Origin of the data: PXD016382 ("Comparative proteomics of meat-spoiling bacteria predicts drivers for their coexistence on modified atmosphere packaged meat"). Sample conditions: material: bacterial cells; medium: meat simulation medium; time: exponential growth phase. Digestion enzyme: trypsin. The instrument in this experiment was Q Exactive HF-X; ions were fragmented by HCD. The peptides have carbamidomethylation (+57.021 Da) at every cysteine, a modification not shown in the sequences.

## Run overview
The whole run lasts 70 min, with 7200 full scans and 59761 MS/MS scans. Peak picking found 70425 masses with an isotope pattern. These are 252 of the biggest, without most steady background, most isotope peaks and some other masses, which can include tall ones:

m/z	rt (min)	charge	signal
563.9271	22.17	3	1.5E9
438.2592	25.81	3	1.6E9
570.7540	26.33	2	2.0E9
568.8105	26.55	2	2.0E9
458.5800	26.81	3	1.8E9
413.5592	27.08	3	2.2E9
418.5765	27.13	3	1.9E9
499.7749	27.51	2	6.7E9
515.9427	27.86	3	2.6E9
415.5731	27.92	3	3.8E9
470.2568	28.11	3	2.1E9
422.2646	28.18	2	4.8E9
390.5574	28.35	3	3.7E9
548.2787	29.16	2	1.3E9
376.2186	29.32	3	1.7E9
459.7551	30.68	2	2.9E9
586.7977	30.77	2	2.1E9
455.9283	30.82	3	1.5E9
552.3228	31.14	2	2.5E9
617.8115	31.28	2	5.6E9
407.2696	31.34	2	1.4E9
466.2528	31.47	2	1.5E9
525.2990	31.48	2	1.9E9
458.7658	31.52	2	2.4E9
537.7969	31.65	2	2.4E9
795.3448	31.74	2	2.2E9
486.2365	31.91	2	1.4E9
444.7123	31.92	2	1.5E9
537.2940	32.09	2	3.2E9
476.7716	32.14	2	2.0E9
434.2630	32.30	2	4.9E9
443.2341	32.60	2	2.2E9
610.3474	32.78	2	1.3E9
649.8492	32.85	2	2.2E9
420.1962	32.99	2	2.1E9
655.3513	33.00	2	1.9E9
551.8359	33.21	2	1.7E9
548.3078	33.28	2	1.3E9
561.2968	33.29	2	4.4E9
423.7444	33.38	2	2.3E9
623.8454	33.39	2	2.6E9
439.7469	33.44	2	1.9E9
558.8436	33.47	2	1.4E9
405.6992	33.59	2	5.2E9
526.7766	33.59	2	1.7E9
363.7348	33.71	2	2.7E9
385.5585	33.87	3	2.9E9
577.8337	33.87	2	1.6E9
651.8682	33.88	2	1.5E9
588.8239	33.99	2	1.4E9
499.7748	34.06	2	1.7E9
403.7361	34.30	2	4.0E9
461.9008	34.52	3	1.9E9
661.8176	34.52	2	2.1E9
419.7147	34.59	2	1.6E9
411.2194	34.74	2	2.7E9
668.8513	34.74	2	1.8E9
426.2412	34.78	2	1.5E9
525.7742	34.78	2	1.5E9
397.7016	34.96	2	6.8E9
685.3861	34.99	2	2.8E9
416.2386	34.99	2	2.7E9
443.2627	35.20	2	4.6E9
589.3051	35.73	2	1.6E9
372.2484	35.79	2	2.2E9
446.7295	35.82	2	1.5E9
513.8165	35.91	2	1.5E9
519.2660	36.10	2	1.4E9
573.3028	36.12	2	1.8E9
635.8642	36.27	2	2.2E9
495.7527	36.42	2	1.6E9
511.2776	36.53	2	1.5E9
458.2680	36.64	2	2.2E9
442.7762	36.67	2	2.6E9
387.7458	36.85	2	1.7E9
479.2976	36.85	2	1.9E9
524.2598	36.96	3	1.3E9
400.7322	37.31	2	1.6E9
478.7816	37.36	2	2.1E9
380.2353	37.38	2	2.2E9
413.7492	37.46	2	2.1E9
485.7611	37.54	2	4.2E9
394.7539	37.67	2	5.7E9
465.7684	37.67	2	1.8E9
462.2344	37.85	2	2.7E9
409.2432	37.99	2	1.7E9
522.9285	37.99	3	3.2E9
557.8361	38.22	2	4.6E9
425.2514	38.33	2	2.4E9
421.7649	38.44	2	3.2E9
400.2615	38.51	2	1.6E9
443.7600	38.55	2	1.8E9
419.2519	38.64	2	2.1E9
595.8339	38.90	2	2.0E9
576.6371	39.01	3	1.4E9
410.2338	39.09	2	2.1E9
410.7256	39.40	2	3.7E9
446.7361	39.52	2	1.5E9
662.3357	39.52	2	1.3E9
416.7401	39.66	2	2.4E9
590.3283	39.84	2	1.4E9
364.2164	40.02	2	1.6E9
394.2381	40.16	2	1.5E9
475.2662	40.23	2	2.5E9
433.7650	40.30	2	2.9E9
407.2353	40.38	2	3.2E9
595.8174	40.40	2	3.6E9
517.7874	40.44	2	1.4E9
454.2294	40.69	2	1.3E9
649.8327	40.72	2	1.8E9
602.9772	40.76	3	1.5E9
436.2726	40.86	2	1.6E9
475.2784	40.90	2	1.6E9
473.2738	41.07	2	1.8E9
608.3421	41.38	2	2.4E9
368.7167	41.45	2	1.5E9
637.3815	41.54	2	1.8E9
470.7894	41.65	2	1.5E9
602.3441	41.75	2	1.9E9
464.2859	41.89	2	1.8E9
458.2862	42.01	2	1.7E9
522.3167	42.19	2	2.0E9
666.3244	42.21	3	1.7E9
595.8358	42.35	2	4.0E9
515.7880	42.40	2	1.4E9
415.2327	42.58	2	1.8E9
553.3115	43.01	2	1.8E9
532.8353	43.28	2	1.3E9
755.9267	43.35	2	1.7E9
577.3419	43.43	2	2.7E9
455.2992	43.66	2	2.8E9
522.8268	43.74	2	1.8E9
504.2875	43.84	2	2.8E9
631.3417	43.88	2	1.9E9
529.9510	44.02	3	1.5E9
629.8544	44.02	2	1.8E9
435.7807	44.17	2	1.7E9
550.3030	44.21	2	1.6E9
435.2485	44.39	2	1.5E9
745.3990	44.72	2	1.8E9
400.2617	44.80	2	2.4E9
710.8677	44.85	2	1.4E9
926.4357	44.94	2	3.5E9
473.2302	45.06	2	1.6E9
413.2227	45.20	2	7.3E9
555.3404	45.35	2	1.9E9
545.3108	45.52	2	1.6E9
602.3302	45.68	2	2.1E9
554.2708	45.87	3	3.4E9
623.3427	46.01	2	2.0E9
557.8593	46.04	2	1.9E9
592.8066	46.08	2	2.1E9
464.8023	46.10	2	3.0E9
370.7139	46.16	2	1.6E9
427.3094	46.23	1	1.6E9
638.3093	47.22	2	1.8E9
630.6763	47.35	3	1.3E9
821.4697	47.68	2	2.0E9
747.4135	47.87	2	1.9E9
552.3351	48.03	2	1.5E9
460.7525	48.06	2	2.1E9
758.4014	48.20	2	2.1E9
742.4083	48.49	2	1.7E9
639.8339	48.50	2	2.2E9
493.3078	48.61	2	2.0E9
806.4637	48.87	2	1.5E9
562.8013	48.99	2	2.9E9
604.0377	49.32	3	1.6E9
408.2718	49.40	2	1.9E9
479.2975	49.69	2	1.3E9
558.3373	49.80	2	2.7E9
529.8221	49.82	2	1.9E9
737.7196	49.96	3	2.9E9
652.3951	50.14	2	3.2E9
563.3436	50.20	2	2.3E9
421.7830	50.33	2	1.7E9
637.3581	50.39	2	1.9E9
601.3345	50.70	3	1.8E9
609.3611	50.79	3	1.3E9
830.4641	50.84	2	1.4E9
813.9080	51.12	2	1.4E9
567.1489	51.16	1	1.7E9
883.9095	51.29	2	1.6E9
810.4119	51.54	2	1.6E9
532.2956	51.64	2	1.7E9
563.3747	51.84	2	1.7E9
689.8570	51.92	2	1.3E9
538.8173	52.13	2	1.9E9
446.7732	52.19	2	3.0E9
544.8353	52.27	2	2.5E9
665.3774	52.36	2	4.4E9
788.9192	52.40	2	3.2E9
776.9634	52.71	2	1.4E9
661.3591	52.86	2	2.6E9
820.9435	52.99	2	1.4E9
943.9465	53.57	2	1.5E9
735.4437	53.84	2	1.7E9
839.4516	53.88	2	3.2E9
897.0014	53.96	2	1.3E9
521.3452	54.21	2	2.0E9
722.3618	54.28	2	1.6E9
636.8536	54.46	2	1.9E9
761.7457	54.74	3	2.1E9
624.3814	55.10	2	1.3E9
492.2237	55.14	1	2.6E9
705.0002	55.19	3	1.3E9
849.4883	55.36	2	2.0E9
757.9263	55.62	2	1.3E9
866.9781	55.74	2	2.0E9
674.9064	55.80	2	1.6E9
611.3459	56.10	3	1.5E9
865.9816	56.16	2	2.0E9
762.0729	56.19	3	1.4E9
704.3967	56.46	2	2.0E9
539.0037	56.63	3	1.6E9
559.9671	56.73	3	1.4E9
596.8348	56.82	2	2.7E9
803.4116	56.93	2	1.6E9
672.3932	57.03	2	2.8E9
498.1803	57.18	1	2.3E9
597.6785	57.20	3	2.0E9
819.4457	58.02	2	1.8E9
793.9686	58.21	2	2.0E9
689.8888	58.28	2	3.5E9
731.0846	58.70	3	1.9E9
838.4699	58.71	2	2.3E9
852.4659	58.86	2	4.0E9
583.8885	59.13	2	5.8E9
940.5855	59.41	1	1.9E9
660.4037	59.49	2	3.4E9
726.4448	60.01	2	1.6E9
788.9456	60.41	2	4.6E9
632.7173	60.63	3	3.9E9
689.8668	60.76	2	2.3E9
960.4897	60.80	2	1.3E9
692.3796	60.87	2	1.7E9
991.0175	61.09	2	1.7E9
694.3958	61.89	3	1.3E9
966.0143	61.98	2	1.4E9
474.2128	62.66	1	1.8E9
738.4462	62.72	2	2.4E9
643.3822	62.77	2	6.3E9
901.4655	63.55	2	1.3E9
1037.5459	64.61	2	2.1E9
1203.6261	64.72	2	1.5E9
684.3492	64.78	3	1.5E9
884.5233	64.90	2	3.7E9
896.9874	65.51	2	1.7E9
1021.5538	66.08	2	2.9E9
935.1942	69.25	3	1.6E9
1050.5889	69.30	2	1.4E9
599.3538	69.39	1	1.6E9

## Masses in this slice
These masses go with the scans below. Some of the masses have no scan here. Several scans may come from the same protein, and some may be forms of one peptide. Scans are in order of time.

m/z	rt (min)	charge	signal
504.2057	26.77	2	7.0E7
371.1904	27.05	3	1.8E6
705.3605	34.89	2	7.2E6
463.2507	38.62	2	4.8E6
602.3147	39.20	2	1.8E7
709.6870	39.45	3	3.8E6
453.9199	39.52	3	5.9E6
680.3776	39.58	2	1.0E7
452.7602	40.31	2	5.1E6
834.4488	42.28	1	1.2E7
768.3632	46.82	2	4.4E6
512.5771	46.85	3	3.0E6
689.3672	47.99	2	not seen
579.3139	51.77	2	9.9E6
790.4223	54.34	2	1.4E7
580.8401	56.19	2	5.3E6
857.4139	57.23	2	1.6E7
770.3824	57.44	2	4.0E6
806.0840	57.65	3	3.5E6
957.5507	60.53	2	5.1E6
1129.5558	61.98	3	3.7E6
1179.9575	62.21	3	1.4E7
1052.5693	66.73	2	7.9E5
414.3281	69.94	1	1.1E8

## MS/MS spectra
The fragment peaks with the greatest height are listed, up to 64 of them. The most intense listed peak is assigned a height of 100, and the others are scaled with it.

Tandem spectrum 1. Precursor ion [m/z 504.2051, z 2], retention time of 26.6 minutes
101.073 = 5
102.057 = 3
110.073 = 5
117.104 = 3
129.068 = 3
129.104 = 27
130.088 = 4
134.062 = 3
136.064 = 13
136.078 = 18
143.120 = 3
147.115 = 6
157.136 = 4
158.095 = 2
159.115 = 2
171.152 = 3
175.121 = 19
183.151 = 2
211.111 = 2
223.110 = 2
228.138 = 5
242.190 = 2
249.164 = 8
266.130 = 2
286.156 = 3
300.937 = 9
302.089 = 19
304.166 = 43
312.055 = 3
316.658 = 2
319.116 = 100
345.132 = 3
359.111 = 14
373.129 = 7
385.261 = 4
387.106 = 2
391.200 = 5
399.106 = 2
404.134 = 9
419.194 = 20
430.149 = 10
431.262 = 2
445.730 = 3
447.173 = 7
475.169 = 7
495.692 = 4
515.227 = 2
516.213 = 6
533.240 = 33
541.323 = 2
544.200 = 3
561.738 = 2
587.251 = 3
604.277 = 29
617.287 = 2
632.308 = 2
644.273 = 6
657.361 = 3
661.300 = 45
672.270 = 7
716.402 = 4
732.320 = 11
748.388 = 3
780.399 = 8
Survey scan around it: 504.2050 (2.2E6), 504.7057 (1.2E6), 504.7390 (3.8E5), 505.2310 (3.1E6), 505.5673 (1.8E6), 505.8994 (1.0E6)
Ranked matches:
  (+42.01)-MDWNDER [98%]
Protein: Diacylglycerol kinase family protein (RAK27_04850, A0AAW9K3N1, Carnobacterium maltaromaticum)
Peak annotations:
* 304.17 = y2
* 533.24 = y4
* 419.19 = y3
* 175.12 = y1
* 475.17 = b3
* 447.17 = a3
* 516.21 = y4-NH3
* 495.69 = prec-NH3++
* 102.06 = Imm-E
* 286.16 = y2-H2O
* 515.23 = y4-H2O
* 158.10 = y1-NH3

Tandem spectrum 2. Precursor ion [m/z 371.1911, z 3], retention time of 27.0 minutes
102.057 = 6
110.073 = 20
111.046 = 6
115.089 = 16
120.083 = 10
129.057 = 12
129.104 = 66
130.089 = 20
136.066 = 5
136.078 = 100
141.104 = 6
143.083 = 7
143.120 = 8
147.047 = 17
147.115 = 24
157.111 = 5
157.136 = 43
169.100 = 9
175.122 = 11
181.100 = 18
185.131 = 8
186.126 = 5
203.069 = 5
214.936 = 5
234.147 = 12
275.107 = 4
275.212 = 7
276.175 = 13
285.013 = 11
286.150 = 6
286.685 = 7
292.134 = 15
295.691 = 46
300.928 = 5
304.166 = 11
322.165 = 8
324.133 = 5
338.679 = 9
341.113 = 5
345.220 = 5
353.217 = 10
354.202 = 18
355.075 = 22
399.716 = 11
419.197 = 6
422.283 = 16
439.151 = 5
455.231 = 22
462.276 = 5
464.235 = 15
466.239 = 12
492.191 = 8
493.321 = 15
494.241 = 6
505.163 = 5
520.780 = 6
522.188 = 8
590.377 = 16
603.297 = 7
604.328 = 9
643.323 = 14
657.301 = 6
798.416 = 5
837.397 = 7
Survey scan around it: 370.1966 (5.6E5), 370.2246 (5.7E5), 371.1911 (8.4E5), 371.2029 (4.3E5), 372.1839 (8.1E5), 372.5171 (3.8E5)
Ranked matches:
  YQDDPAFKK [99%]
Protein: Tryptophan synthase beta chain (trpB, A0A1D2K6U1)
Peak annotations:
* 136.08 = Imm-Y
* 129.10 = y1-H2O
* 295.69 = y5++
* 147.12 = y1
* 130.09 = y1-NH3
* 590.38 = y5
* 422.28 = y3
* 292.13 = b2
* 493.32 = y4
* 466.24 = y8-NH3++
* 120.08 = Imm-F
* 522.19 = b4
* 275.21 = y2
* 505.16 = b4-NH3
* 275.11 = b2-NH3

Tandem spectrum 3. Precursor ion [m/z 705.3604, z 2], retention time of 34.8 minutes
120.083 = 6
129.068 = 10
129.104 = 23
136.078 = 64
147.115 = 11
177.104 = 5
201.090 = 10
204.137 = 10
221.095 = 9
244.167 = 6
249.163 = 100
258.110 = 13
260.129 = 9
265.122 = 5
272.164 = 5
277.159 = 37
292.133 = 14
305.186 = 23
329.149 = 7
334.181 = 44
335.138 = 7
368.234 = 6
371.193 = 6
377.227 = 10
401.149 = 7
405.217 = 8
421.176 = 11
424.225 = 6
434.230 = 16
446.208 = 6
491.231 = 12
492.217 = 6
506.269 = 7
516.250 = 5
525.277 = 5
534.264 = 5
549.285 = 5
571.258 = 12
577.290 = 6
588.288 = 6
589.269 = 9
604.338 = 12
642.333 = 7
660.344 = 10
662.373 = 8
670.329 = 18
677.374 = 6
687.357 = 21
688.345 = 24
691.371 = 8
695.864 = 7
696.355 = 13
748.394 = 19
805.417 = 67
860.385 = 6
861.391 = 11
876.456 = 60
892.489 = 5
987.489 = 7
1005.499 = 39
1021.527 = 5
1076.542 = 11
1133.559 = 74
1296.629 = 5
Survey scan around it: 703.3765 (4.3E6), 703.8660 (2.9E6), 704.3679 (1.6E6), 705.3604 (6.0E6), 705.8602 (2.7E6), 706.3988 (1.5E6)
Ranked matches:
  LYGAEAGGSGIETGK [99%]
Protein: Tryptophan synthase beta chain (trpB, A0A1D2K6U1)
Peak annotations:
* 249.16 = a2
* 1133.56 = y13
* 805.42 = y9
* 136.08 = Imm-Y
* 876.46 = y10
* 334.18 = b3
* 1005.50 = y11
* 277.16 = b2
* 305.19 = y3
* 129.10 = y1-H2O
* 748.39 = y8
* 434.23 = y4
* 292.13 = int YGA
* 696.36 = prec-H2O++
* 258.11 = int GAE
* 604.34 = y6
* 147.12 = y1
* 1076.54 = y12
* 421.18 = int YGAE
* 377.23 = a4
* 204.14 = y2
* 201.09 = int AE
* 129.07 = int GA
* 221.10 = int YG
* 405.22 = b4
* 691.37 = y7
* 506.27 = a5
* 329.15 = int GAEA
* 987.49 = y11-H2O
* 516.25 = b5-H2O
* 534.26 = b5
* 1296.63 = y14

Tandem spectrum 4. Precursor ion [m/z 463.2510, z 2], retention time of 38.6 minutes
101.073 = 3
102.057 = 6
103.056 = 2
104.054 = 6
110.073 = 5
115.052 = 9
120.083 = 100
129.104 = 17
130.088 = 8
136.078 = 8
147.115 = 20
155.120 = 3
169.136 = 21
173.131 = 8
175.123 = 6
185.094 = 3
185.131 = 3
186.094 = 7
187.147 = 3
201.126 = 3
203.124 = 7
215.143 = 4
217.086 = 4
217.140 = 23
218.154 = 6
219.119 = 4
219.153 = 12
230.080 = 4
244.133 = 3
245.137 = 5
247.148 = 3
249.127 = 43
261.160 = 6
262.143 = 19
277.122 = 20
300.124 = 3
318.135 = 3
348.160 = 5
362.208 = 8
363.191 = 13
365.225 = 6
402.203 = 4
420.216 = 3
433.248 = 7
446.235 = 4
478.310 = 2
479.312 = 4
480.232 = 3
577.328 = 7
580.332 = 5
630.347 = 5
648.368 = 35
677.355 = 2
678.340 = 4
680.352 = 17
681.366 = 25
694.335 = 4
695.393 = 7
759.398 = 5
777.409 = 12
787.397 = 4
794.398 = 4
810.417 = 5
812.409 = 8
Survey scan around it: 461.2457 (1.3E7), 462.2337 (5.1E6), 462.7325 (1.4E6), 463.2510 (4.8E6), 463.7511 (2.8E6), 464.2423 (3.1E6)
Ranked matches:
  IMTFATGGK [99%]
Protein: Sugar ABC transporter ATP-binding protein (CNY62_01870, A0A1D2LGT5)
Peak annotations:
* 120.08 = Imm-F
* 681.37 = y7
* 217.14 = a2
* 147.12 = y1
* 129.10 = y1-H2O
* 130.09 = y1-NH3
* 362.21 = y4
* 812.41 = y8
* 433.25 = y5
* 104.05 = Imm-M
* 261.16 = y3
* 245.14 = b2
* 794.40 = y8-H2O
* 244.13 = y3-NH3

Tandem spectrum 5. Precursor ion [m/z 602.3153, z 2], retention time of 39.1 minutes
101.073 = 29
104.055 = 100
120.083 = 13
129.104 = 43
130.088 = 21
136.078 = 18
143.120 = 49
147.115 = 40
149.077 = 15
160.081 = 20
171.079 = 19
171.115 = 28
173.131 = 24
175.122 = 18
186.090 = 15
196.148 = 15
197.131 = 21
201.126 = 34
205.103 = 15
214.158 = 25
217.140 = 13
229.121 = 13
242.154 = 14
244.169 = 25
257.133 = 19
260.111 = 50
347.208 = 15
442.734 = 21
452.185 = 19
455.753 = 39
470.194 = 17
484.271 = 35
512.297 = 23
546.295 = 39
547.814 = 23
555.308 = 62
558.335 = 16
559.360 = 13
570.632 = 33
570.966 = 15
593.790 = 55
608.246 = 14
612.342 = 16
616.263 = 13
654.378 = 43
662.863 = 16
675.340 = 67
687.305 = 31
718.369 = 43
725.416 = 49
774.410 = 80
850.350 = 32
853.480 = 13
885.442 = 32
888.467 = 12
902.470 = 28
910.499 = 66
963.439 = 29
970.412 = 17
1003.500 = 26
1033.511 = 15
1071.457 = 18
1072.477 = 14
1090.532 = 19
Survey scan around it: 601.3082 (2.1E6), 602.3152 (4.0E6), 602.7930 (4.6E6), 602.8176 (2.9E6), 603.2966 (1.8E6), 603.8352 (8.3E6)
Ranked matches:
  GLMQVEGDQVK [99%]
Protein: Heme chaperone HemW (hemN, A0A1D2LDX4)
Peak annotations:
* 104.06 = Imm-M
* 774.41 = y7
* 675.34 = y6
* 143.12 = a2
* 129.10 = y1-H2O
* 147.12 = y1
* 546.30 = y5
* 885.44 = y8-NH3
* 101.07 = Imm-Q
* 902.47 = y8
* 171.12 = b2
* 130.09 = y1-NH3
* 442.73 = y8-H2O++
* 1033.51 = y9

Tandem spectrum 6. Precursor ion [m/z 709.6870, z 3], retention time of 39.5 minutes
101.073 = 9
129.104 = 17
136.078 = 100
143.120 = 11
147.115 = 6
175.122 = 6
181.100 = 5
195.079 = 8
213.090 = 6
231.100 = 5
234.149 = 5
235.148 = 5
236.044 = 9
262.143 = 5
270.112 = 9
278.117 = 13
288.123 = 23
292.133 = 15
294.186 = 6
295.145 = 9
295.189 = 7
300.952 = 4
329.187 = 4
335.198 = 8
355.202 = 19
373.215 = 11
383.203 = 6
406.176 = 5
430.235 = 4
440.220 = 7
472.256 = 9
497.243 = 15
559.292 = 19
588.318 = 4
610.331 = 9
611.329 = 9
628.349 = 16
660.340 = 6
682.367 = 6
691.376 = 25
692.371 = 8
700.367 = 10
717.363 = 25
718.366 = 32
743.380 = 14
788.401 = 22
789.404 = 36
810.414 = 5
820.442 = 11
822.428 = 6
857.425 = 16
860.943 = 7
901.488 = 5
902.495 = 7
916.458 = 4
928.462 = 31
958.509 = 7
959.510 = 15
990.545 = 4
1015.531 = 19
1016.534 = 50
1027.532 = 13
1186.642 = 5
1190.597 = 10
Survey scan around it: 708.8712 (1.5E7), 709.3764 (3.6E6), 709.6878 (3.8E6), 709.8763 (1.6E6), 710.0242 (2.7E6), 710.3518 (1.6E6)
Ranked matches:
  EKFGKDMFDVYHEPINR selected as M+2 [70%]
  anything else [30%]
Protein: Heme chaperone HemW (hemN, A0A1D2LDX4), if the peptide is right
Peak annotations:
* 136.08 = Imm-Y
* 928.46 = y7
* 628.35 = y5
* 1027.53 = y8
* 611.33 = y5-H2O isotope
* 610.33 = y5-H2O
* 175.12 = y1
* 383.20 = y6++

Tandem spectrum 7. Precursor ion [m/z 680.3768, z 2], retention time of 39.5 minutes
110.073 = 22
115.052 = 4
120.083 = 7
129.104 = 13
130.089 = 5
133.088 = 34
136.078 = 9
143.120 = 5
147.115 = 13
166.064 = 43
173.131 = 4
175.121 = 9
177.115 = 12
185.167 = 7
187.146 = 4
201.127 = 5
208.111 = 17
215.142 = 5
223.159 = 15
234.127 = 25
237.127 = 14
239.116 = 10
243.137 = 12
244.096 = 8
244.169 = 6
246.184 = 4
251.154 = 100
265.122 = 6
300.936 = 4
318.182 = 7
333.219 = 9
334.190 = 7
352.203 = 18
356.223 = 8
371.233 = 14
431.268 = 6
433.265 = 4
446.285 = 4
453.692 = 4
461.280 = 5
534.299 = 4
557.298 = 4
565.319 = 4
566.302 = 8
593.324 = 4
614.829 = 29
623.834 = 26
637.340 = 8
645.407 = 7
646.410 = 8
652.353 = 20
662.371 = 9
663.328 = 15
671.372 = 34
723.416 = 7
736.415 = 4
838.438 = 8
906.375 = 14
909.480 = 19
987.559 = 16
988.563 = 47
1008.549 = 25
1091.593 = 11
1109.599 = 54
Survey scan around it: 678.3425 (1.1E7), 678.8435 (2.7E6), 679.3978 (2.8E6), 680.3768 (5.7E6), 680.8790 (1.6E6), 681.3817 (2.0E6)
Ranked matches:
  IHTVADVYQSVK [99%]
Protein: Heme chaperone HemW (hemN, A0A1D2LDX4)
Peak annotations:
* 251.15 = b2
* 1109.60 = y10
* 671.37 = prec-H2O++
* 614.83 = y11-H2O++
* 623.83 = y11++
* 1008.55 = y9
* 110.07 = Imm-H
* 909.48 = y8
* 352.20 = b3
* 223.16 = a2
* 147.12 = y1
* 129.10 = y1-H2O
* 1091.59 = y10-H2O
* 239.12 = int HT
* 136.08 = Imm-Y
* 333.22 = y3
* 838.44 = y7
* 637.34 = b6
* 723.42 = y6
* 334.19 = b3-H2O
* 461.28 = y4
* 130.09 = y1-NH3
* 201.13 = int TV
* 433.27 = b4-H2O
* 736.42 = b7
* 246.18 = y2
* 173.13 = int TV-CO

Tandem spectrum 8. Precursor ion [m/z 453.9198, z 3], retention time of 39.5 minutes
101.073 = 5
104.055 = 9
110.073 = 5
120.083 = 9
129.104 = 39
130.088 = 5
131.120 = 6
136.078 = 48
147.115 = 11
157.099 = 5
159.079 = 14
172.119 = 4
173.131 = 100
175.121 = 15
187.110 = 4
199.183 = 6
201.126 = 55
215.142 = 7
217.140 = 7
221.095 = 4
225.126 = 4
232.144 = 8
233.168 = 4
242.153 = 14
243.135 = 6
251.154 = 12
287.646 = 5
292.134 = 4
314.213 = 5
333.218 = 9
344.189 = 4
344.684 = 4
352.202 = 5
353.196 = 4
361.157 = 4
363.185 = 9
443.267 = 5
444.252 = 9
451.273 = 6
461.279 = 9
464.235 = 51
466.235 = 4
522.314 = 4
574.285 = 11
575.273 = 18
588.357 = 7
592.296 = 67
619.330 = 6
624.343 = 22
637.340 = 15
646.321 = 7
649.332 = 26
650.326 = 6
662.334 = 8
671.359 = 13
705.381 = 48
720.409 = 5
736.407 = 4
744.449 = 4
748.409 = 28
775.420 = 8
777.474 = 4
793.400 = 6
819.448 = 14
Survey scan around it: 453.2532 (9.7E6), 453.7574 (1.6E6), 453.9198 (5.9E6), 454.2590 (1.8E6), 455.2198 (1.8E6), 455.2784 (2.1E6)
The same neutral mass as scan 7, in a different charge state and at about the same time. Shared peaks include that scan's b2, b3, b6, b7, y1, y3 and y4.
Ranked matches:
  IHTVADVYQSVK [99%]
Protein: Heme chaperone HemW (hemN, A0A1D2LDX4)
Peak annotations:
* 136.08 = Imm-Y
* 129.10 = y1-H2O
* 624.34 = y5
* 637.34 = b6
* 251.15 = b2
* 147.12 = y1
* 333.22 = y3
* 461.28 = y4
* 444.25 = y4-NH3
* 619.33 = b6-H2O
* 451.27 = b4
* 352.20 = b3
* 130.09 = y1-NH3
* 110.07 = Imm-H
* 101.07 = Imm-Q
* 443.27 = y4-H2O
* 522.31 = b5
* 736.41 = b7

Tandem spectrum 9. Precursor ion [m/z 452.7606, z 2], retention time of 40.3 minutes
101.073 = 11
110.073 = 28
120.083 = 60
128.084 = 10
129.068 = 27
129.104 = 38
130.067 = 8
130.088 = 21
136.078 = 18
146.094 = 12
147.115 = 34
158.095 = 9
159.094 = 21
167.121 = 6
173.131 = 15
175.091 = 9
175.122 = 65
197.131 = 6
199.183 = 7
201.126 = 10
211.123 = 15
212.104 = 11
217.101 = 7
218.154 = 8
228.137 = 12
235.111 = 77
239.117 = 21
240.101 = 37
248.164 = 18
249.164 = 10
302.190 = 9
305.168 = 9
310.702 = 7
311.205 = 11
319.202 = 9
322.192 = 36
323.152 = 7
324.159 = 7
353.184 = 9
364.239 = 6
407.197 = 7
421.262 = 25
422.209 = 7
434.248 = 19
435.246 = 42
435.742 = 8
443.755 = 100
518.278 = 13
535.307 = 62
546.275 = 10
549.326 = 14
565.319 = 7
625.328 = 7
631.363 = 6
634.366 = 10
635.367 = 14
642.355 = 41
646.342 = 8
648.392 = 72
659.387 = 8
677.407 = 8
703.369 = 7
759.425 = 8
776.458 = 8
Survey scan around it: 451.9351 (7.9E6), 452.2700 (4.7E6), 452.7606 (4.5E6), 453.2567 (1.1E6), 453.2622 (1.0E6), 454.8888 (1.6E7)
Ranked matches:
  QQLNVFR [99%]
Protein: Tryptophan synthase beta chain (trpB, A0A1D2K6U1)
Peak annotations:
* 443.76 = prec-H2O++
* 648.39 = y5
* 175.12 = y1
* 535.31 = y4
* 120.08 = Imm-F
* 240.10 = b2-NH3
* 322.19 = y2
* 421.26 = y3
* 239.12 = b2-H2O
* 518.28 = y4-NH3
* 228.14 = int LN
* 101.07 = a1
* 305.17 = y2-NH3
* 158.10 = y1-NH3
* 353.18 = b3-NH3
* 776.46 = y6
* 759.43 = y6-NH3
* 565.32 = b5-H2O
* 631.36 = y5-NH3
Apparently also in the isolation window: LIHGQVATVWTK (3+), giving y1 147.12, y2 248.16, b3 364.24, y3 434.25, b5 549.33, y5 634.37

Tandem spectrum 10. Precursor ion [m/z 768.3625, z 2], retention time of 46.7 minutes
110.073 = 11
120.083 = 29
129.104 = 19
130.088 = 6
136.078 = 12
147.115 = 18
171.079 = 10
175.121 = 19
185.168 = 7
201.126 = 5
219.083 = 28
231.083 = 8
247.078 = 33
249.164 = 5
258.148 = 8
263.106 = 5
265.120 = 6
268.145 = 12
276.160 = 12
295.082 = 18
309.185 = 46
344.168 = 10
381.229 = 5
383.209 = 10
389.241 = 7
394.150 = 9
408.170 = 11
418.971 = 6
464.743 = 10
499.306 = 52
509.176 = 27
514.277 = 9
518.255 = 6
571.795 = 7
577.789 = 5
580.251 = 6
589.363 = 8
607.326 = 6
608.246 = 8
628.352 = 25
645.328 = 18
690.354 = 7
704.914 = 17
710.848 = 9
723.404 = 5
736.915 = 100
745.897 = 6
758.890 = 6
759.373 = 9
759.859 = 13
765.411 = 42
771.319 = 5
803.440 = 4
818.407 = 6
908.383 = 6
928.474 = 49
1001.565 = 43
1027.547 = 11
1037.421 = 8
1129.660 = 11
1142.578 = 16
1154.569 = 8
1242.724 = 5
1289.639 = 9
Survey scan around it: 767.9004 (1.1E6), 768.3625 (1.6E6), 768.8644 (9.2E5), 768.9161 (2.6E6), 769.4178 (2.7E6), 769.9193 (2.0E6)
Ranked matches:
  DMFDVYHEPINR [99%]
Protein: Heme chaperone HemW (hemN, A0A1D2LDX4)
Peak annotations:
* 499.31 = y4
* 928.47 = y7
* 765.41 = y6
* 247.08 = b2
* 120.08 = Imm-F
* 219.08 = a2
* 509.18 = b4
* 628.35 = y5
* 175.12 = y1
* 645.33 = y10++
* 1142.58 = y9
* 136.08 = Imm-Y
* 110.07 = Imm-H
* 1027.55 = y8
* 464.74 = y7++
* 383.21 = y6++
* 710.85 = y11++
* 1289.64 = y10
* 394.15 = b3
* 514.28 = y8++
* 608.25 = b5
* 1037.42 = b8
* 571.80 = y9++
* 580.25 = a5
* 908.38 = b7
* 771.32 = b6
* 263.11 = int FD
Apparently also in the isolation window: M(+15.99)M(+15.99)IKPSIDSLLEK (2+), giving y1 147.12, y2 276.16, b2 295.08, b3 408.17, y5 589.36, y9 1001.57, y10 1129.66

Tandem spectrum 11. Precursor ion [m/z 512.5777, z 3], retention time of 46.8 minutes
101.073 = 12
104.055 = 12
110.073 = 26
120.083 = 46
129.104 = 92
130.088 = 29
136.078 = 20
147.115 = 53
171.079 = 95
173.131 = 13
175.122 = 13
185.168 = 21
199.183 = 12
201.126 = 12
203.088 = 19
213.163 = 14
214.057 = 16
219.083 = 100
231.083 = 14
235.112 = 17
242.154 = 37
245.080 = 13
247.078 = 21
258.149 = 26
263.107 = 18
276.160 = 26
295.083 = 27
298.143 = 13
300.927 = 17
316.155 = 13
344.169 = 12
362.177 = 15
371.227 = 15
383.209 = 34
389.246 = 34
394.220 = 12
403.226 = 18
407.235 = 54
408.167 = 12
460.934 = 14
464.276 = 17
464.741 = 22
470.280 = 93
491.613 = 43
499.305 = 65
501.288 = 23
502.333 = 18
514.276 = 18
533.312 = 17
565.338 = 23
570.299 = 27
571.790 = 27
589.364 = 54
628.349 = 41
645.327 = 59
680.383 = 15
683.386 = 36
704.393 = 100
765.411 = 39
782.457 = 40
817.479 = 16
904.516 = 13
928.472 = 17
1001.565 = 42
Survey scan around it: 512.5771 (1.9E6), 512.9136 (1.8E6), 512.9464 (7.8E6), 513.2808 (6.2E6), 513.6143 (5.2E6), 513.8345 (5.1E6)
Same neutral mass as scan 10, in a different charge state and at about the same time. Recurring here: scan 10's y5, y6, y6++, y7, y7++, y8++, y9++ and y10++.
Ranked matches:
  DMFDVYHEPINR [99%]
Protein: Heme chaperone HemW (hemN, A0A1D2LDX4)
Peak annotations:
* 219.08 = a2
* 499.31 = y4
* 645.33 = y10++
* 120.08 = Imm-F
* 628.35 = y5
* 765.41 = y6
* 383.21 = y6++
* 571.79 = y9++
* 110.07 = Imm-H
* 464.74 = y7++
* 247.08 = b2
* 136.08 = Imm-Y
* 514.28 = y8++
* 928.47 = y7
* 362.18 = int FDV
* 175.12 = y1
* 104.06 = Imm-M
Apparently also in the isolation window: M(+15.99)M(+15.99)IKPSIDSLLEK (3+), giving y1 147.12, y2 276.16, b2 295.08, y3 389.25, b3 408.17, y4 502.33, y5 589.36, y6 704.39, y7 817.48, y8 904.52, y9 1001.57

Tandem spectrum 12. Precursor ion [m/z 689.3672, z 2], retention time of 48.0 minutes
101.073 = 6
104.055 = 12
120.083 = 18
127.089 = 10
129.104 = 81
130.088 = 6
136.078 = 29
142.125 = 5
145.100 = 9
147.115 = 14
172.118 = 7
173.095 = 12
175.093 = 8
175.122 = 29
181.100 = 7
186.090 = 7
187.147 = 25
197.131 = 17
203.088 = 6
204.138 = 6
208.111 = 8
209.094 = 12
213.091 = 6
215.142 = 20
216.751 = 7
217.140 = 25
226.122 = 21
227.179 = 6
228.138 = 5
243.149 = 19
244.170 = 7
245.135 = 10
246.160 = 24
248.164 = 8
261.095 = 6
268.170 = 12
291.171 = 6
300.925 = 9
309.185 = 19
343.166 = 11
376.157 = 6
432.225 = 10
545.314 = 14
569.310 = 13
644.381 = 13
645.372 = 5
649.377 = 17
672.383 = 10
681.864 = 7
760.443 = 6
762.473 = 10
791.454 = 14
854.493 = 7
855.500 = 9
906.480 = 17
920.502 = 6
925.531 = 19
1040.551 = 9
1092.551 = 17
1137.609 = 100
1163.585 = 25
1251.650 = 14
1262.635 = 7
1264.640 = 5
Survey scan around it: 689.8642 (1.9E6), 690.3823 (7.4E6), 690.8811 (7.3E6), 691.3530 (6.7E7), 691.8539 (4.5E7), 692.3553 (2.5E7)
Ranked matches:
  ITAGEDFVIADAR [99%]
Protein: K-turn RNA binding protein (rulQ, A0A1D2KQW7)
Peak annotations:
* 175.12 = y1
* 1163.59 = y11
* 187.15 = a2
* 246.16 = y2
* 215.14 = b2
* 120.08 = Imm-F
* 197.13 = b2-H2O
* 1092.55 = y10
* 906.48 = y8
* 791.45 = y7
* 545.31 = y5
* 644.38 = y6
* 268.17 = b3-H2O
* 432.23 = y4
* 1264.64 = y12

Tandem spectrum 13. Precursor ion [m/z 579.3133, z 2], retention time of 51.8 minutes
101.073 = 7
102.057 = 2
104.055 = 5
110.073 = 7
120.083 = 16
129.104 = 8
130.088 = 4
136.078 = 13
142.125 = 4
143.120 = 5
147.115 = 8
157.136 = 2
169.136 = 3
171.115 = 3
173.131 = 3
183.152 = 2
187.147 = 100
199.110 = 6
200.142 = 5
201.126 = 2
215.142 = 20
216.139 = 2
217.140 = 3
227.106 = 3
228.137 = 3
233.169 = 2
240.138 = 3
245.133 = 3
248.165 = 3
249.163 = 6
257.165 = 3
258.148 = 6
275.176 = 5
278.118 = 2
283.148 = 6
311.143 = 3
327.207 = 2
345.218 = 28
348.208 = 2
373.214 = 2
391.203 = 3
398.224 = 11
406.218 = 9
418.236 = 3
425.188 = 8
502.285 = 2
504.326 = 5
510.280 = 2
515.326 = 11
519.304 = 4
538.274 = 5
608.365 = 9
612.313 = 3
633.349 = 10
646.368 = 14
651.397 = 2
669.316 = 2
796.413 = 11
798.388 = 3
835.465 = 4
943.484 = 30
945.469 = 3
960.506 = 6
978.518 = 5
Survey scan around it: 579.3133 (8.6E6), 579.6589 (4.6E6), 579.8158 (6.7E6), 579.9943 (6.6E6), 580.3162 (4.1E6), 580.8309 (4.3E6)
Ranked matches:
  TIFYNLMQK [99%]
Protein: Heme chaperone HemW (hemN, A0A1D2LDX4)
Peak annotations:
* 187.15 = a2
* 943.48 = y7
* 215.14 = b2
* 120.08 = Imm-F
* 136.08 = Imm-Y
* 796.41 = y6
* 633.35 = y5
* 406.22 = y3
* 147.12 = y1
* 129.10 = y1-H2O
* 425.19 = int FYN
* 101.07 = Imm-Q
* 258.15 = y2-NH3
* 283.15 = int FY-CO
* 275.18 = y2
* 538.27 = int IFYN
* 200.14 = int NL-CO
* 104.06 = Imm-M
* 519.30 = y4
* 130.09 = y1-NH3
* 391.20 = int YNL
* 257.17 = y2-H2O
* 217.14 = int LM-CO
* 245.13 = int LM
* 228.14 = int NL
* 311.14 = int FY
* 278.12 = int YN
Apparently also in the isolation window: IFHPIPEGSIMGIPTK (3+), giving y2 248.17, y3 345.22, b3 398.22, y5 515.33, b5 608.37, y6 646.37, b9 978.52

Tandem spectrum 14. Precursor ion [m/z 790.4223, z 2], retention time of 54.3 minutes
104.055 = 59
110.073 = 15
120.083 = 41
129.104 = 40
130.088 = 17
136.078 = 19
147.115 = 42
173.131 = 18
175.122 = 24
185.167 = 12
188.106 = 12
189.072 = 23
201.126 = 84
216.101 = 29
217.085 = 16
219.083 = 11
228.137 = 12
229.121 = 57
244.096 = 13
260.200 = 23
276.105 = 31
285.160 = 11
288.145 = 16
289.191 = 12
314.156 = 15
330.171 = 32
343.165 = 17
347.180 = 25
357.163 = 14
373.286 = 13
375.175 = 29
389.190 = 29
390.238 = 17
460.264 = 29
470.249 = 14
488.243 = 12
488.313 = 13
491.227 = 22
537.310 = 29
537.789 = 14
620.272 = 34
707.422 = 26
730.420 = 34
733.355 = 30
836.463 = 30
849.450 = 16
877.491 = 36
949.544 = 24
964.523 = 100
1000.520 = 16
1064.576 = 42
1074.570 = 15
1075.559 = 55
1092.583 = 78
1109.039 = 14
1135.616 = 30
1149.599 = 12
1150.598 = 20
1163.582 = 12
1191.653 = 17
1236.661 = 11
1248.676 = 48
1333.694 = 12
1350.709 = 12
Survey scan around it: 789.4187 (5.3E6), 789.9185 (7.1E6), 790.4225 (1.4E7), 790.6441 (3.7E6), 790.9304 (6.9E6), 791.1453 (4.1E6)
Ranked matches:
  LSMGVQSFNQDLLK [99%]
Protein: Heme chaperone HemW (hemN, A0A1D2LDX4)
Peak annotations:
* 964.52 = y8
* 201.13 = b2
* 1092.58 = y9
* 104.06 = Imm-M
* 229.12 = int DL
* 1075.56 = y9-NH3
* 1248.68 = y11
* 147.12 = y1
* 120.08 = Imm-F
* 129.10 = y1-H2O
* 877.49 = y7
* 730.42 = y6
* 276.11 = int SMG
* 375.18 = int SMGV
* 389.19 = b4
* 216.10 = int QS
* 260.20 = y2
* 189.07 = int MG
* 173.13 = a2
* 130.09 = y1-NH3
* 1191.65 = y10
* 1074.57 = y9-H2O
* 314.16 = b3-H2O
* 537.79 = y9-H2O++
* 470.25 = b5-H2O
* 373.29 = y3
* 488.31 = y4
* 244.10 = int QD
* 228.14 = int VQ
* 188.11 = int QS-CO
* 219.08 = int SM
* 285.16 = int GVQ

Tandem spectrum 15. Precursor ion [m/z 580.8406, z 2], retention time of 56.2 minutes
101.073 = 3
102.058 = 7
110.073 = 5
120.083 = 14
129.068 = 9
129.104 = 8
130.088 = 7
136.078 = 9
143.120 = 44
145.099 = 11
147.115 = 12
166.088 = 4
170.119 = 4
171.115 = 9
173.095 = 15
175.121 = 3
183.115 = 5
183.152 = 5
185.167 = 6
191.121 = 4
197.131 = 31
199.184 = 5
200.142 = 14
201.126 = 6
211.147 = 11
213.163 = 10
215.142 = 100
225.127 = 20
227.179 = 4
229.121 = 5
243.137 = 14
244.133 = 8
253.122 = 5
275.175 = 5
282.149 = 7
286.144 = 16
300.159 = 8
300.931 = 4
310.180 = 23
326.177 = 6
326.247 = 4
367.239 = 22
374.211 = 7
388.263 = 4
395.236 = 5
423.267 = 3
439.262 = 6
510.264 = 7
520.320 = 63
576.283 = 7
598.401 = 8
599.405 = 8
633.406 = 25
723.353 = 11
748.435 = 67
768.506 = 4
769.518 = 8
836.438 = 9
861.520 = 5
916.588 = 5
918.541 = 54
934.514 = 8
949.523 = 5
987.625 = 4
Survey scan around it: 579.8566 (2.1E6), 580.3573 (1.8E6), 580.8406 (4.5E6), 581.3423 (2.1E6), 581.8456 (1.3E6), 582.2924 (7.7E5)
Ranked matches:
  EIGIDLPLYK [99%]
Protein: Sugar ABC transporter ATP-binding protein (CNY62_01870, A0A1D2LGT5)
Peak annotations:
* 215.14 = a2
* 748.44 = y6
* 520.32 = y4
* 918.54 = y8
* 143.12 = int IG-CO
* 633.41 = y5
* 310.18 = y2
* 225.13 = b2-H2O
* 286.14 = int GID
* 243.14 = b2
* 147.12 = y1
* 211.15 = int LP
* 136.08 = Imm-Y
* 171.12 = int IG
* 300.16 = b3
* 129.10 = y1-H2O
* 102.06 = a1
* 374.21 = int PLY
* 510.26 = b5-H2O
* 282.15 = b3-H2O
* 130.09 = y1-NH3
* 326.18 = int DLP
* 439.26 = int IDLP
* 201.13 = int ID-CO
* 395.24 = b4-H2O
* 229.12 = int ID
* 183.15 = int LP-CO
* 861.52 = y7
* 423.27 = y3
Apparently also in the isolation window: TAAFGLPLIQK (2+), giving b2 173.10, b3 244.13, y2 275.18, y3 388.26, y5 598.40, y7 768.51

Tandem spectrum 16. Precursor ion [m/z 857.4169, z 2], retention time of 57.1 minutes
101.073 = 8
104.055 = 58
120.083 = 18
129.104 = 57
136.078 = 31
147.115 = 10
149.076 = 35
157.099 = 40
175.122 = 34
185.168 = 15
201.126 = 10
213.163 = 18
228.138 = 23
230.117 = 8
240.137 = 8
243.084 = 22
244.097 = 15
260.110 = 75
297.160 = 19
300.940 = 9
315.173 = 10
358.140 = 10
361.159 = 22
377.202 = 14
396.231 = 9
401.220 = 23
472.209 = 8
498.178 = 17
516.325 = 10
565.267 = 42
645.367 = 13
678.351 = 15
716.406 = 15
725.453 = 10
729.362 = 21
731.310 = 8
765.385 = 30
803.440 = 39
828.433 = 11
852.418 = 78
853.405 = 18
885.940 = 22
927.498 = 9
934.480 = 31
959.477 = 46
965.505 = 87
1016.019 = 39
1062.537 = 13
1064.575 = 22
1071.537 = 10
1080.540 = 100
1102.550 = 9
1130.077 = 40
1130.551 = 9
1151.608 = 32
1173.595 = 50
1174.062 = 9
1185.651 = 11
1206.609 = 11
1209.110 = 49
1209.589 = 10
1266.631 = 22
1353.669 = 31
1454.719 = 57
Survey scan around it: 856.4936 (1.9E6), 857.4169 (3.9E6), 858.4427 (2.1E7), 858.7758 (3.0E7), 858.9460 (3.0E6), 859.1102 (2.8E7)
Ranked matches:
  MQTSDSVLSSIGMAMR [99%]
Protein: K-turn RNA binding protein (rulQ, A0A1D2KQW7)
Peak annotations:
* 965.51 = y9
* 852.42 = y8
* 260.11 = b2
* 104.06 = Imm-M
* 1454.72 = y14
* 565.27 = y5
* 175.12 = y1
* 1151.61 = y11
* 1353.67 = y13
* 765.39 = y7
* 361.16 = b3
* 243.08 = b2-NH3
* 1064.58 = y10
* 1266.63 = y12
* 678.35 = y6
* 377.20 = y3
* 101.07 = Imm-Q
* 731.31 = b7-H2O

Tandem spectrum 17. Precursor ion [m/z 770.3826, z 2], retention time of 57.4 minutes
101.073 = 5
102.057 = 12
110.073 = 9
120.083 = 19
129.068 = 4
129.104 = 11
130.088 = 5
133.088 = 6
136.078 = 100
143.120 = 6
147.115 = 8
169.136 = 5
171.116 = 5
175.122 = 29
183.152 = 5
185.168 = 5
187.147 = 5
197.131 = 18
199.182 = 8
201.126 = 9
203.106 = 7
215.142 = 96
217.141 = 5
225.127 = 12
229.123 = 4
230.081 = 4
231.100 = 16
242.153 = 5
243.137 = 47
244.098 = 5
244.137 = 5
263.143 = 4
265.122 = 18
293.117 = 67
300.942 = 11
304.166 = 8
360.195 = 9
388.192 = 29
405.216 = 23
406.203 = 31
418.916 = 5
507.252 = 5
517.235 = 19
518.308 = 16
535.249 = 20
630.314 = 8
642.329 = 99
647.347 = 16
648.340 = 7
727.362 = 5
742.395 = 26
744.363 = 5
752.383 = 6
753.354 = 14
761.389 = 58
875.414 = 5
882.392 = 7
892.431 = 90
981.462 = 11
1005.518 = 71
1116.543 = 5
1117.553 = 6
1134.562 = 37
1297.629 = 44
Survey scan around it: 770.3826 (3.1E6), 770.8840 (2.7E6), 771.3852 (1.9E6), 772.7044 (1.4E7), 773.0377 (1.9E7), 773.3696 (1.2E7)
Ranked matches:
  EIYELMNELTER [99%]
Protein: Sugar ABC transporter ATP-binding protein (CNY62_01870, A0A1D2LGT5)
Peak annotations:
* 136.08 = Imm-Y
* 215.14 = a2
* 892.43 = y7
* 1005.52 = y8
* 293.12 = int YE
* 761.39 = y6
* 243.14 = b2
* 1297.63 = y10
* 1134.56 = y9
* 406.20 = b3
* 175.12 = y1
* 388.19 = b3-H2O
* 405.22 = y3
* 535.25 = b4
* 517.24 = b4-H2O
* 265.12 = int YE-CO
* 231.10 = int TE
* 647.35 = y5
* 102.06 = a1
* 225.13 = b2-H2O
* 304.17 = y2
* 648.34 = b5
* 203.11 = int TE-CO
* 1117.55 = y9-H2O isotope
* 1116.54 = y9-H2O
* 244.10 = int NE
* 875.41 = b7-H2O
* 744.36 = y6-NH3
* 507.25 = a4

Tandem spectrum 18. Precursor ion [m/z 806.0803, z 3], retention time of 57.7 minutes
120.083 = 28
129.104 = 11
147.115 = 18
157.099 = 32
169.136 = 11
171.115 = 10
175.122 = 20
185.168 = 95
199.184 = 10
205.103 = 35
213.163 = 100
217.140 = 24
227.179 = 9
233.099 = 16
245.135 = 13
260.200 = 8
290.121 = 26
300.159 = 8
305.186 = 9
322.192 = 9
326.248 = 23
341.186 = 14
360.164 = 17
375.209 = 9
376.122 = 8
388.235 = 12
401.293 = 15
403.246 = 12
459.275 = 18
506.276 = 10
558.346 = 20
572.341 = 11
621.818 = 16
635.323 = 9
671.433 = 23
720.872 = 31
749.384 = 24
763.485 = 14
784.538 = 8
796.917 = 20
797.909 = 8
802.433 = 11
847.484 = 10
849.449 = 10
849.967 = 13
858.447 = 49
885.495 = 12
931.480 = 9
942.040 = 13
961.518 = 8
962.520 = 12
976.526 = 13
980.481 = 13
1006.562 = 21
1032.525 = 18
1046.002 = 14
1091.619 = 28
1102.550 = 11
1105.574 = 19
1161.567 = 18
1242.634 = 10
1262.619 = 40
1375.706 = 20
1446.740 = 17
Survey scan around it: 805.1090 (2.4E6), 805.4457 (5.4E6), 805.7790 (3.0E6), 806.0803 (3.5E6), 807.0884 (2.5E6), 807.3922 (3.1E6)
Ranked matches:
  VIIMDEPTAALTETETEHLFR [90%]
Protein: Sugar ABC transporter ATP-binding protein (CNY62_01870, A0A1D2LGT5)
Peak annotations:
* 213.16 = b2
* 185.17 = a2
* 858.45 = y15++
* 1262.62 = y10
* 120.08 = Imm-F
* 217.14 = int IM-CO
* 326.25 = b3
* 175.12 = y1
* 1375.71 = y11
* 1032.53 = y8
* 1161.57 = y9
* 360.16 = int IMD
* 1446.74 = y12
* 1046.00 = y18++
* 341.19 = int PTAA
* 245.14 = int IM
* 980.48 = y17++
* 572.34 = y4
* 1102.55 = y19++
* 802.43 = y6
* 199.18 = int II-CO
* 849.45 = y15-H2O++
* 322.19 = y2
* 931.48 = y7
* 227.18 = int II
* 376.12 = int MDE
Apparently also in the isolation window: TMGIELADLQDKENAILVAGGVR (3+), giving b2 233.10, b3 290.12, y4 388.24, y5 459.28, y6 558.35, y7 671.43

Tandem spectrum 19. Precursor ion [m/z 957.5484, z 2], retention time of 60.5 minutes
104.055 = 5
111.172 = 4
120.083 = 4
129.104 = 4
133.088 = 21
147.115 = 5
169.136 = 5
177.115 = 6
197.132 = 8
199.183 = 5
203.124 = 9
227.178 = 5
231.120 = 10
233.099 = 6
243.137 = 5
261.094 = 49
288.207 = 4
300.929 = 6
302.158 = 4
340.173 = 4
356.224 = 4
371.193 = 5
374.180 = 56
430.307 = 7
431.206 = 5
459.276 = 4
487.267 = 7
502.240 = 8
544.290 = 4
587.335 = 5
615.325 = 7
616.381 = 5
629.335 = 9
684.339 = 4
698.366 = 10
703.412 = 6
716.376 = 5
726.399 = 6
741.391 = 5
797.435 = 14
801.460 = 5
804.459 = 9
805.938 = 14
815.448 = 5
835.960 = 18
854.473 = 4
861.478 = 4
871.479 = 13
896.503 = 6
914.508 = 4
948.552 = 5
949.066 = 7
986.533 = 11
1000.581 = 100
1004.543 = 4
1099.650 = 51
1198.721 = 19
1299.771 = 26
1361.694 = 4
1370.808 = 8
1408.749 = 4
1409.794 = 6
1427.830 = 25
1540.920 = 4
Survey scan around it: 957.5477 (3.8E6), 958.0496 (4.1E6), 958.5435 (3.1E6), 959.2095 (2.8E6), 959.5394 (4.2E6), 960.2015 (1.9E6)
Ranked matches:
  MELLGATVVPVTSGEGLLK [99%]
Protein: Tryptophan synthase beta chain (trpB, A0A1D2K6U1)
Peak annotations:
* 1000.58 = y10
* 374.18 = b3
* 1099.65 = y11
* 261.09 = b2
* 1299.77 = y13
* 1427.83 = y15
* 1198.72 = y12
* 797.44 = b8-H2O
* 698.37 = b7-H2O
* 804.46 = y8
* 197.13 = int VP
* 1370.81 = y14
* 615.33 = b6
* 487.27 = b4
* 430.31 = y4
* 233.10 = a2
* 703.41 = y7
* 896.50 = b9-H2O
* 169.14 = int VP-CO
* 616.38 = y6
* 147.12 = y1
* 199.18 = int LL-CO
* 104.06 = Imm-M
* 716.38 = b7
* 227.18 = int LL
* 815.45 = b8
* 948.55 = prec-H2O++
* 243.14 = int EL
* 1540.92 = y16
* 129.10 = y1-H2O
* 356.22 = int ELL
* 544.29 = b5
* 914.51 = b9

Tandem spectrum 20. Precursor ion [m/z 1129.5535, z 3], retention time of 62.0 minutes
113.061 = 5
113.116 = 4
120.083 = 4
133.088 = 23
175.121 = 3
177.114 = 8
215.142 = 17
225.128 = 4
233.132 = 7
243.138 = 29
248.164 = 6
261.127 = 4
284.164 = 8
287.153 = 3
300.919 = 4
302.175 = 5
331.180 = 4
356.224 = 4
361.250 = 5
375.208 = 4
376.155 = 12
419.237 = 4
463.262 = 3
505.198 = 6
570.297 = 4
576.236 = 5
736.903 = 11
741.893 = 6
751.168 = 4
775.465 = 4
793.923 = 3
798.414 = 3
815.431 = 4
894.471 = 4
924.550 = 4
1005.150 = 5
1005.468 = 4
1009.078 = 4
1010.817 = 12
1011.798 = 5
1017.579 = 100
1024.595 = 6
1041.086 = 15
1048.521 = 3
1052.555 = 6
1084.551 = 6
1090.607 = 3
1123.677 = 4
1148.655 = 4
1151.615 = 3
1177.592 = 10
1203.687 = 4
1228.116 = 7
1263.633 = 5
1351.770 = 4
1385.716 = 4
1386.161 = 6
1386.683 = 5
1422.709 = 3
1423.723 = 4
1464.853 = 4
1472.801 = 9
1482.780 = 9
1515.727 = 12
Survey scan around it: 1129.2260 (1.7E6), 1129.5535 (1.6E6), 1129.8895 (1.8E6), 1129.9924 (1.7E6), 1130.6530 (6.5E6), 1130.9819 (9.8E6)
Ranked matches:
  ELLPYDEATGEFSFEANPGDLSLDKLEVMR selected as M+1 [90%]
Protein: Heme chaperone HemW (hemN, A0A1D2LDX4)
Peak annotations:
* 243.14 = b2
* 215.14 = a2
* 1515.73 = y27++
* 1010.82 = y27+++
* 376.16 = int PYD
* 736.90 = y13++
* 1177.59 = y21++
* 1472.80 = y13
* 1228.12 = y22++
* 1084.55 = y19++
* 505.20 = int PYDE
* 576.24 = int PYDEA
* 1263.63 = y23++
* 1203.69 = y10
* 775.47 = y6
* 356.22 = b3
* 225.13 = b2-H2O
* 120.08 = Imm-F
* 793.92 = y14++
* 175.12 = y1
* 1048.52 = y28+++
* 1090.61 = y9

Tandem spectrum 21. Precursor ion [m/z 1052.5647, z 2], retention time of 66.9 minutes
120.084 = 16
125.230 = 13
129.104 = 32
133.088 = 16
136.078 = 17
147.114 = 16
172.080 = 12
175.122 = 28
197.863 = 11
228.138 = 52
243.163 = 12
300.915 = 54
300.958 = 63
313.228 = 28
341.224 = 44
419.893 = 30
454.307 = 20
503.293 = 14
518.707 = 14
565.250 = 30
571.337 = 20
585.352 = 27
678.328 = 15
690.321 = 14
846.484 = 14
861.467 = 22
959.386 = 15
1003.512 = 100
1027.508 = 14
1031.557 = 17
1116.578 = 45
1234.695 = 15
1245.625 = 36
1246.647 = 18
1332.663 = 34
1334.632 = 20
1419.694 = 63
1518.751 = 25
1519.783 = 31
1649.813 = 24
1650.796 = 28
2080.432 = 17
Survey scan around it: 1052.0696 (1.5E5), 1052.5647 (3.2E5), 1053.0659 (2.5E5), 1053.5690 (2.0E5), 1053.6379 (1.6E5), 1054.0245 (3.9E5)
Ranked matches:
  GVAIIMVSSELPEVLGMSDR selected as M+1 [99%]
Protein: Sugar ABC transporter ATP-binding protein (CNY62_01870, A0A1D2LGT5)
Peak annotations:
* 1003.51 = y9
* 1419.69 = y13
* 228.14 = b3
* 1116.58 = y10
* 341.22 = b4
* 1245.63 = y11
* 1332.66 = y12
* 129.10 = a2
* 565.25 = y5
* 313.23 = a4
* 175.12 = y1
* 585.35 = b6
* 1518.75 = y14
* 1649.81 = y15
* 454.31 = b5
* 678.33 = y6

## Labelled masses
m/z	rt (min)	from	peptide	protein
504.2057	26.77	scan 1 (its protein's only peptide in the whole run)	(+42.01)-MDWNDER	Diacylglycerol kinase family protein (A0AAW9K3N1) (rests on one peptide)
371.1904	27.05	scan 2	YQDDPAFKK	trpB
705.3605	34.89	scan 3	LYGAEAGGSGIETGK	trpB
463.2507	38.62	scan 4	IMTFATGGK	Sugar ABC transporter ATP-binding protein (A0A1D2LGT5)
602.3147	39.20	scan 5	GLMQVEGDQVK	hemN
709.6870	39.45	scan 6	EKFGKDMFDVYHEPINR selected as M+2 (uncertain)	hemN, if the peptide is right
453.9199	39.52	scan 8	IHTVADVYQSVK	hemN
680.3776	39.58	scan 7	IHTVADVYQSVK	hemN
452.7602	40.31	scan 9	QQLNVFR	trpB
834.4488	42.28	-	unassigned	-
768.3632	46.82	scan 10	DMFDVYHEPINR	hemN
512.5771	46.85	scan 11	DMFDVYHEPINR	hemN
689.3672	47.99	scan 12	ITAGEDFVIADAR	rulQ
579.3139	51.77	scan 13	TIFYNLMQK	hemN
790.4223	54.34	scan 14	LSMGVQSFNQDLLK	hemN
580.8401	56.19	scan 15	EIGIDLPLYK	Sugar ABC transporter ATP-binding protein (A0A1D2LGT5)
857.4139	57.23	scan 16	MQTSDSVLSSIGMAMR	rulQ
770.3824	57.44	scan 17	EIYELMNELTER	Sugar ABC transporter ATP-binding protein (A0A1D2LGT5)
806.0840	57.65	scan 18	VIIMDEPTAALTETETEHLFR	Sugar ABC transporter ATP-binding protein (A0A1D2LGT5)
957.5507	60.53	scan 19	MELLGATVVPVTSGEGLLK	trpB
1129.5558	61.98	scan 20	ELLPYDEATGEFSFEANPGDLSLDKLEVMR selected as M+1	hemN
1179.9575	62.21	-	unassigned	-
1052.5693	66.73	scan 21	GVAIIMVSSELPEVLGMSDR selected as M+1	Sugar ABC transporter ATP-binding protein (A0A1D2LGT5)
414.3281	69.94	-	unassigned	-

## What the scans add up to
- Scans 2, 3, 9 and 19: 4 peptides of Tryptophan synthase beta chain (trpB, A0A1D2K6U1). These scans cover residues 38-46, 146-171 and 256-270 of its 399 residues.
- Scans 4, 15, 17, 18 and 21: 5 peptides of Sugar ABC transporter ATP-binding protein (CNY62_01870, A0A1D2LGT5). These scans cover residues 125-134, 159-179, 430-461 and 484-492 of its 492 residues.
- Scans 5, 7, 8, 10, 11, 13, 14 and 20: 6 peptides of Heme chaperone HemW (hemN, A0A1D2LDX4). These scans cover residues 80-109, 116-129, 134-145, 197-205, 333-344 and 349-359 of its 379 residues. Scan 6 may belong here too.
- Scans 12 and 16: 2 peptides of K-turn RNA binding protein (rulQ, A0A1D2KQW7). These scans cover residues 1-16 and 20-32 of its 103 residues.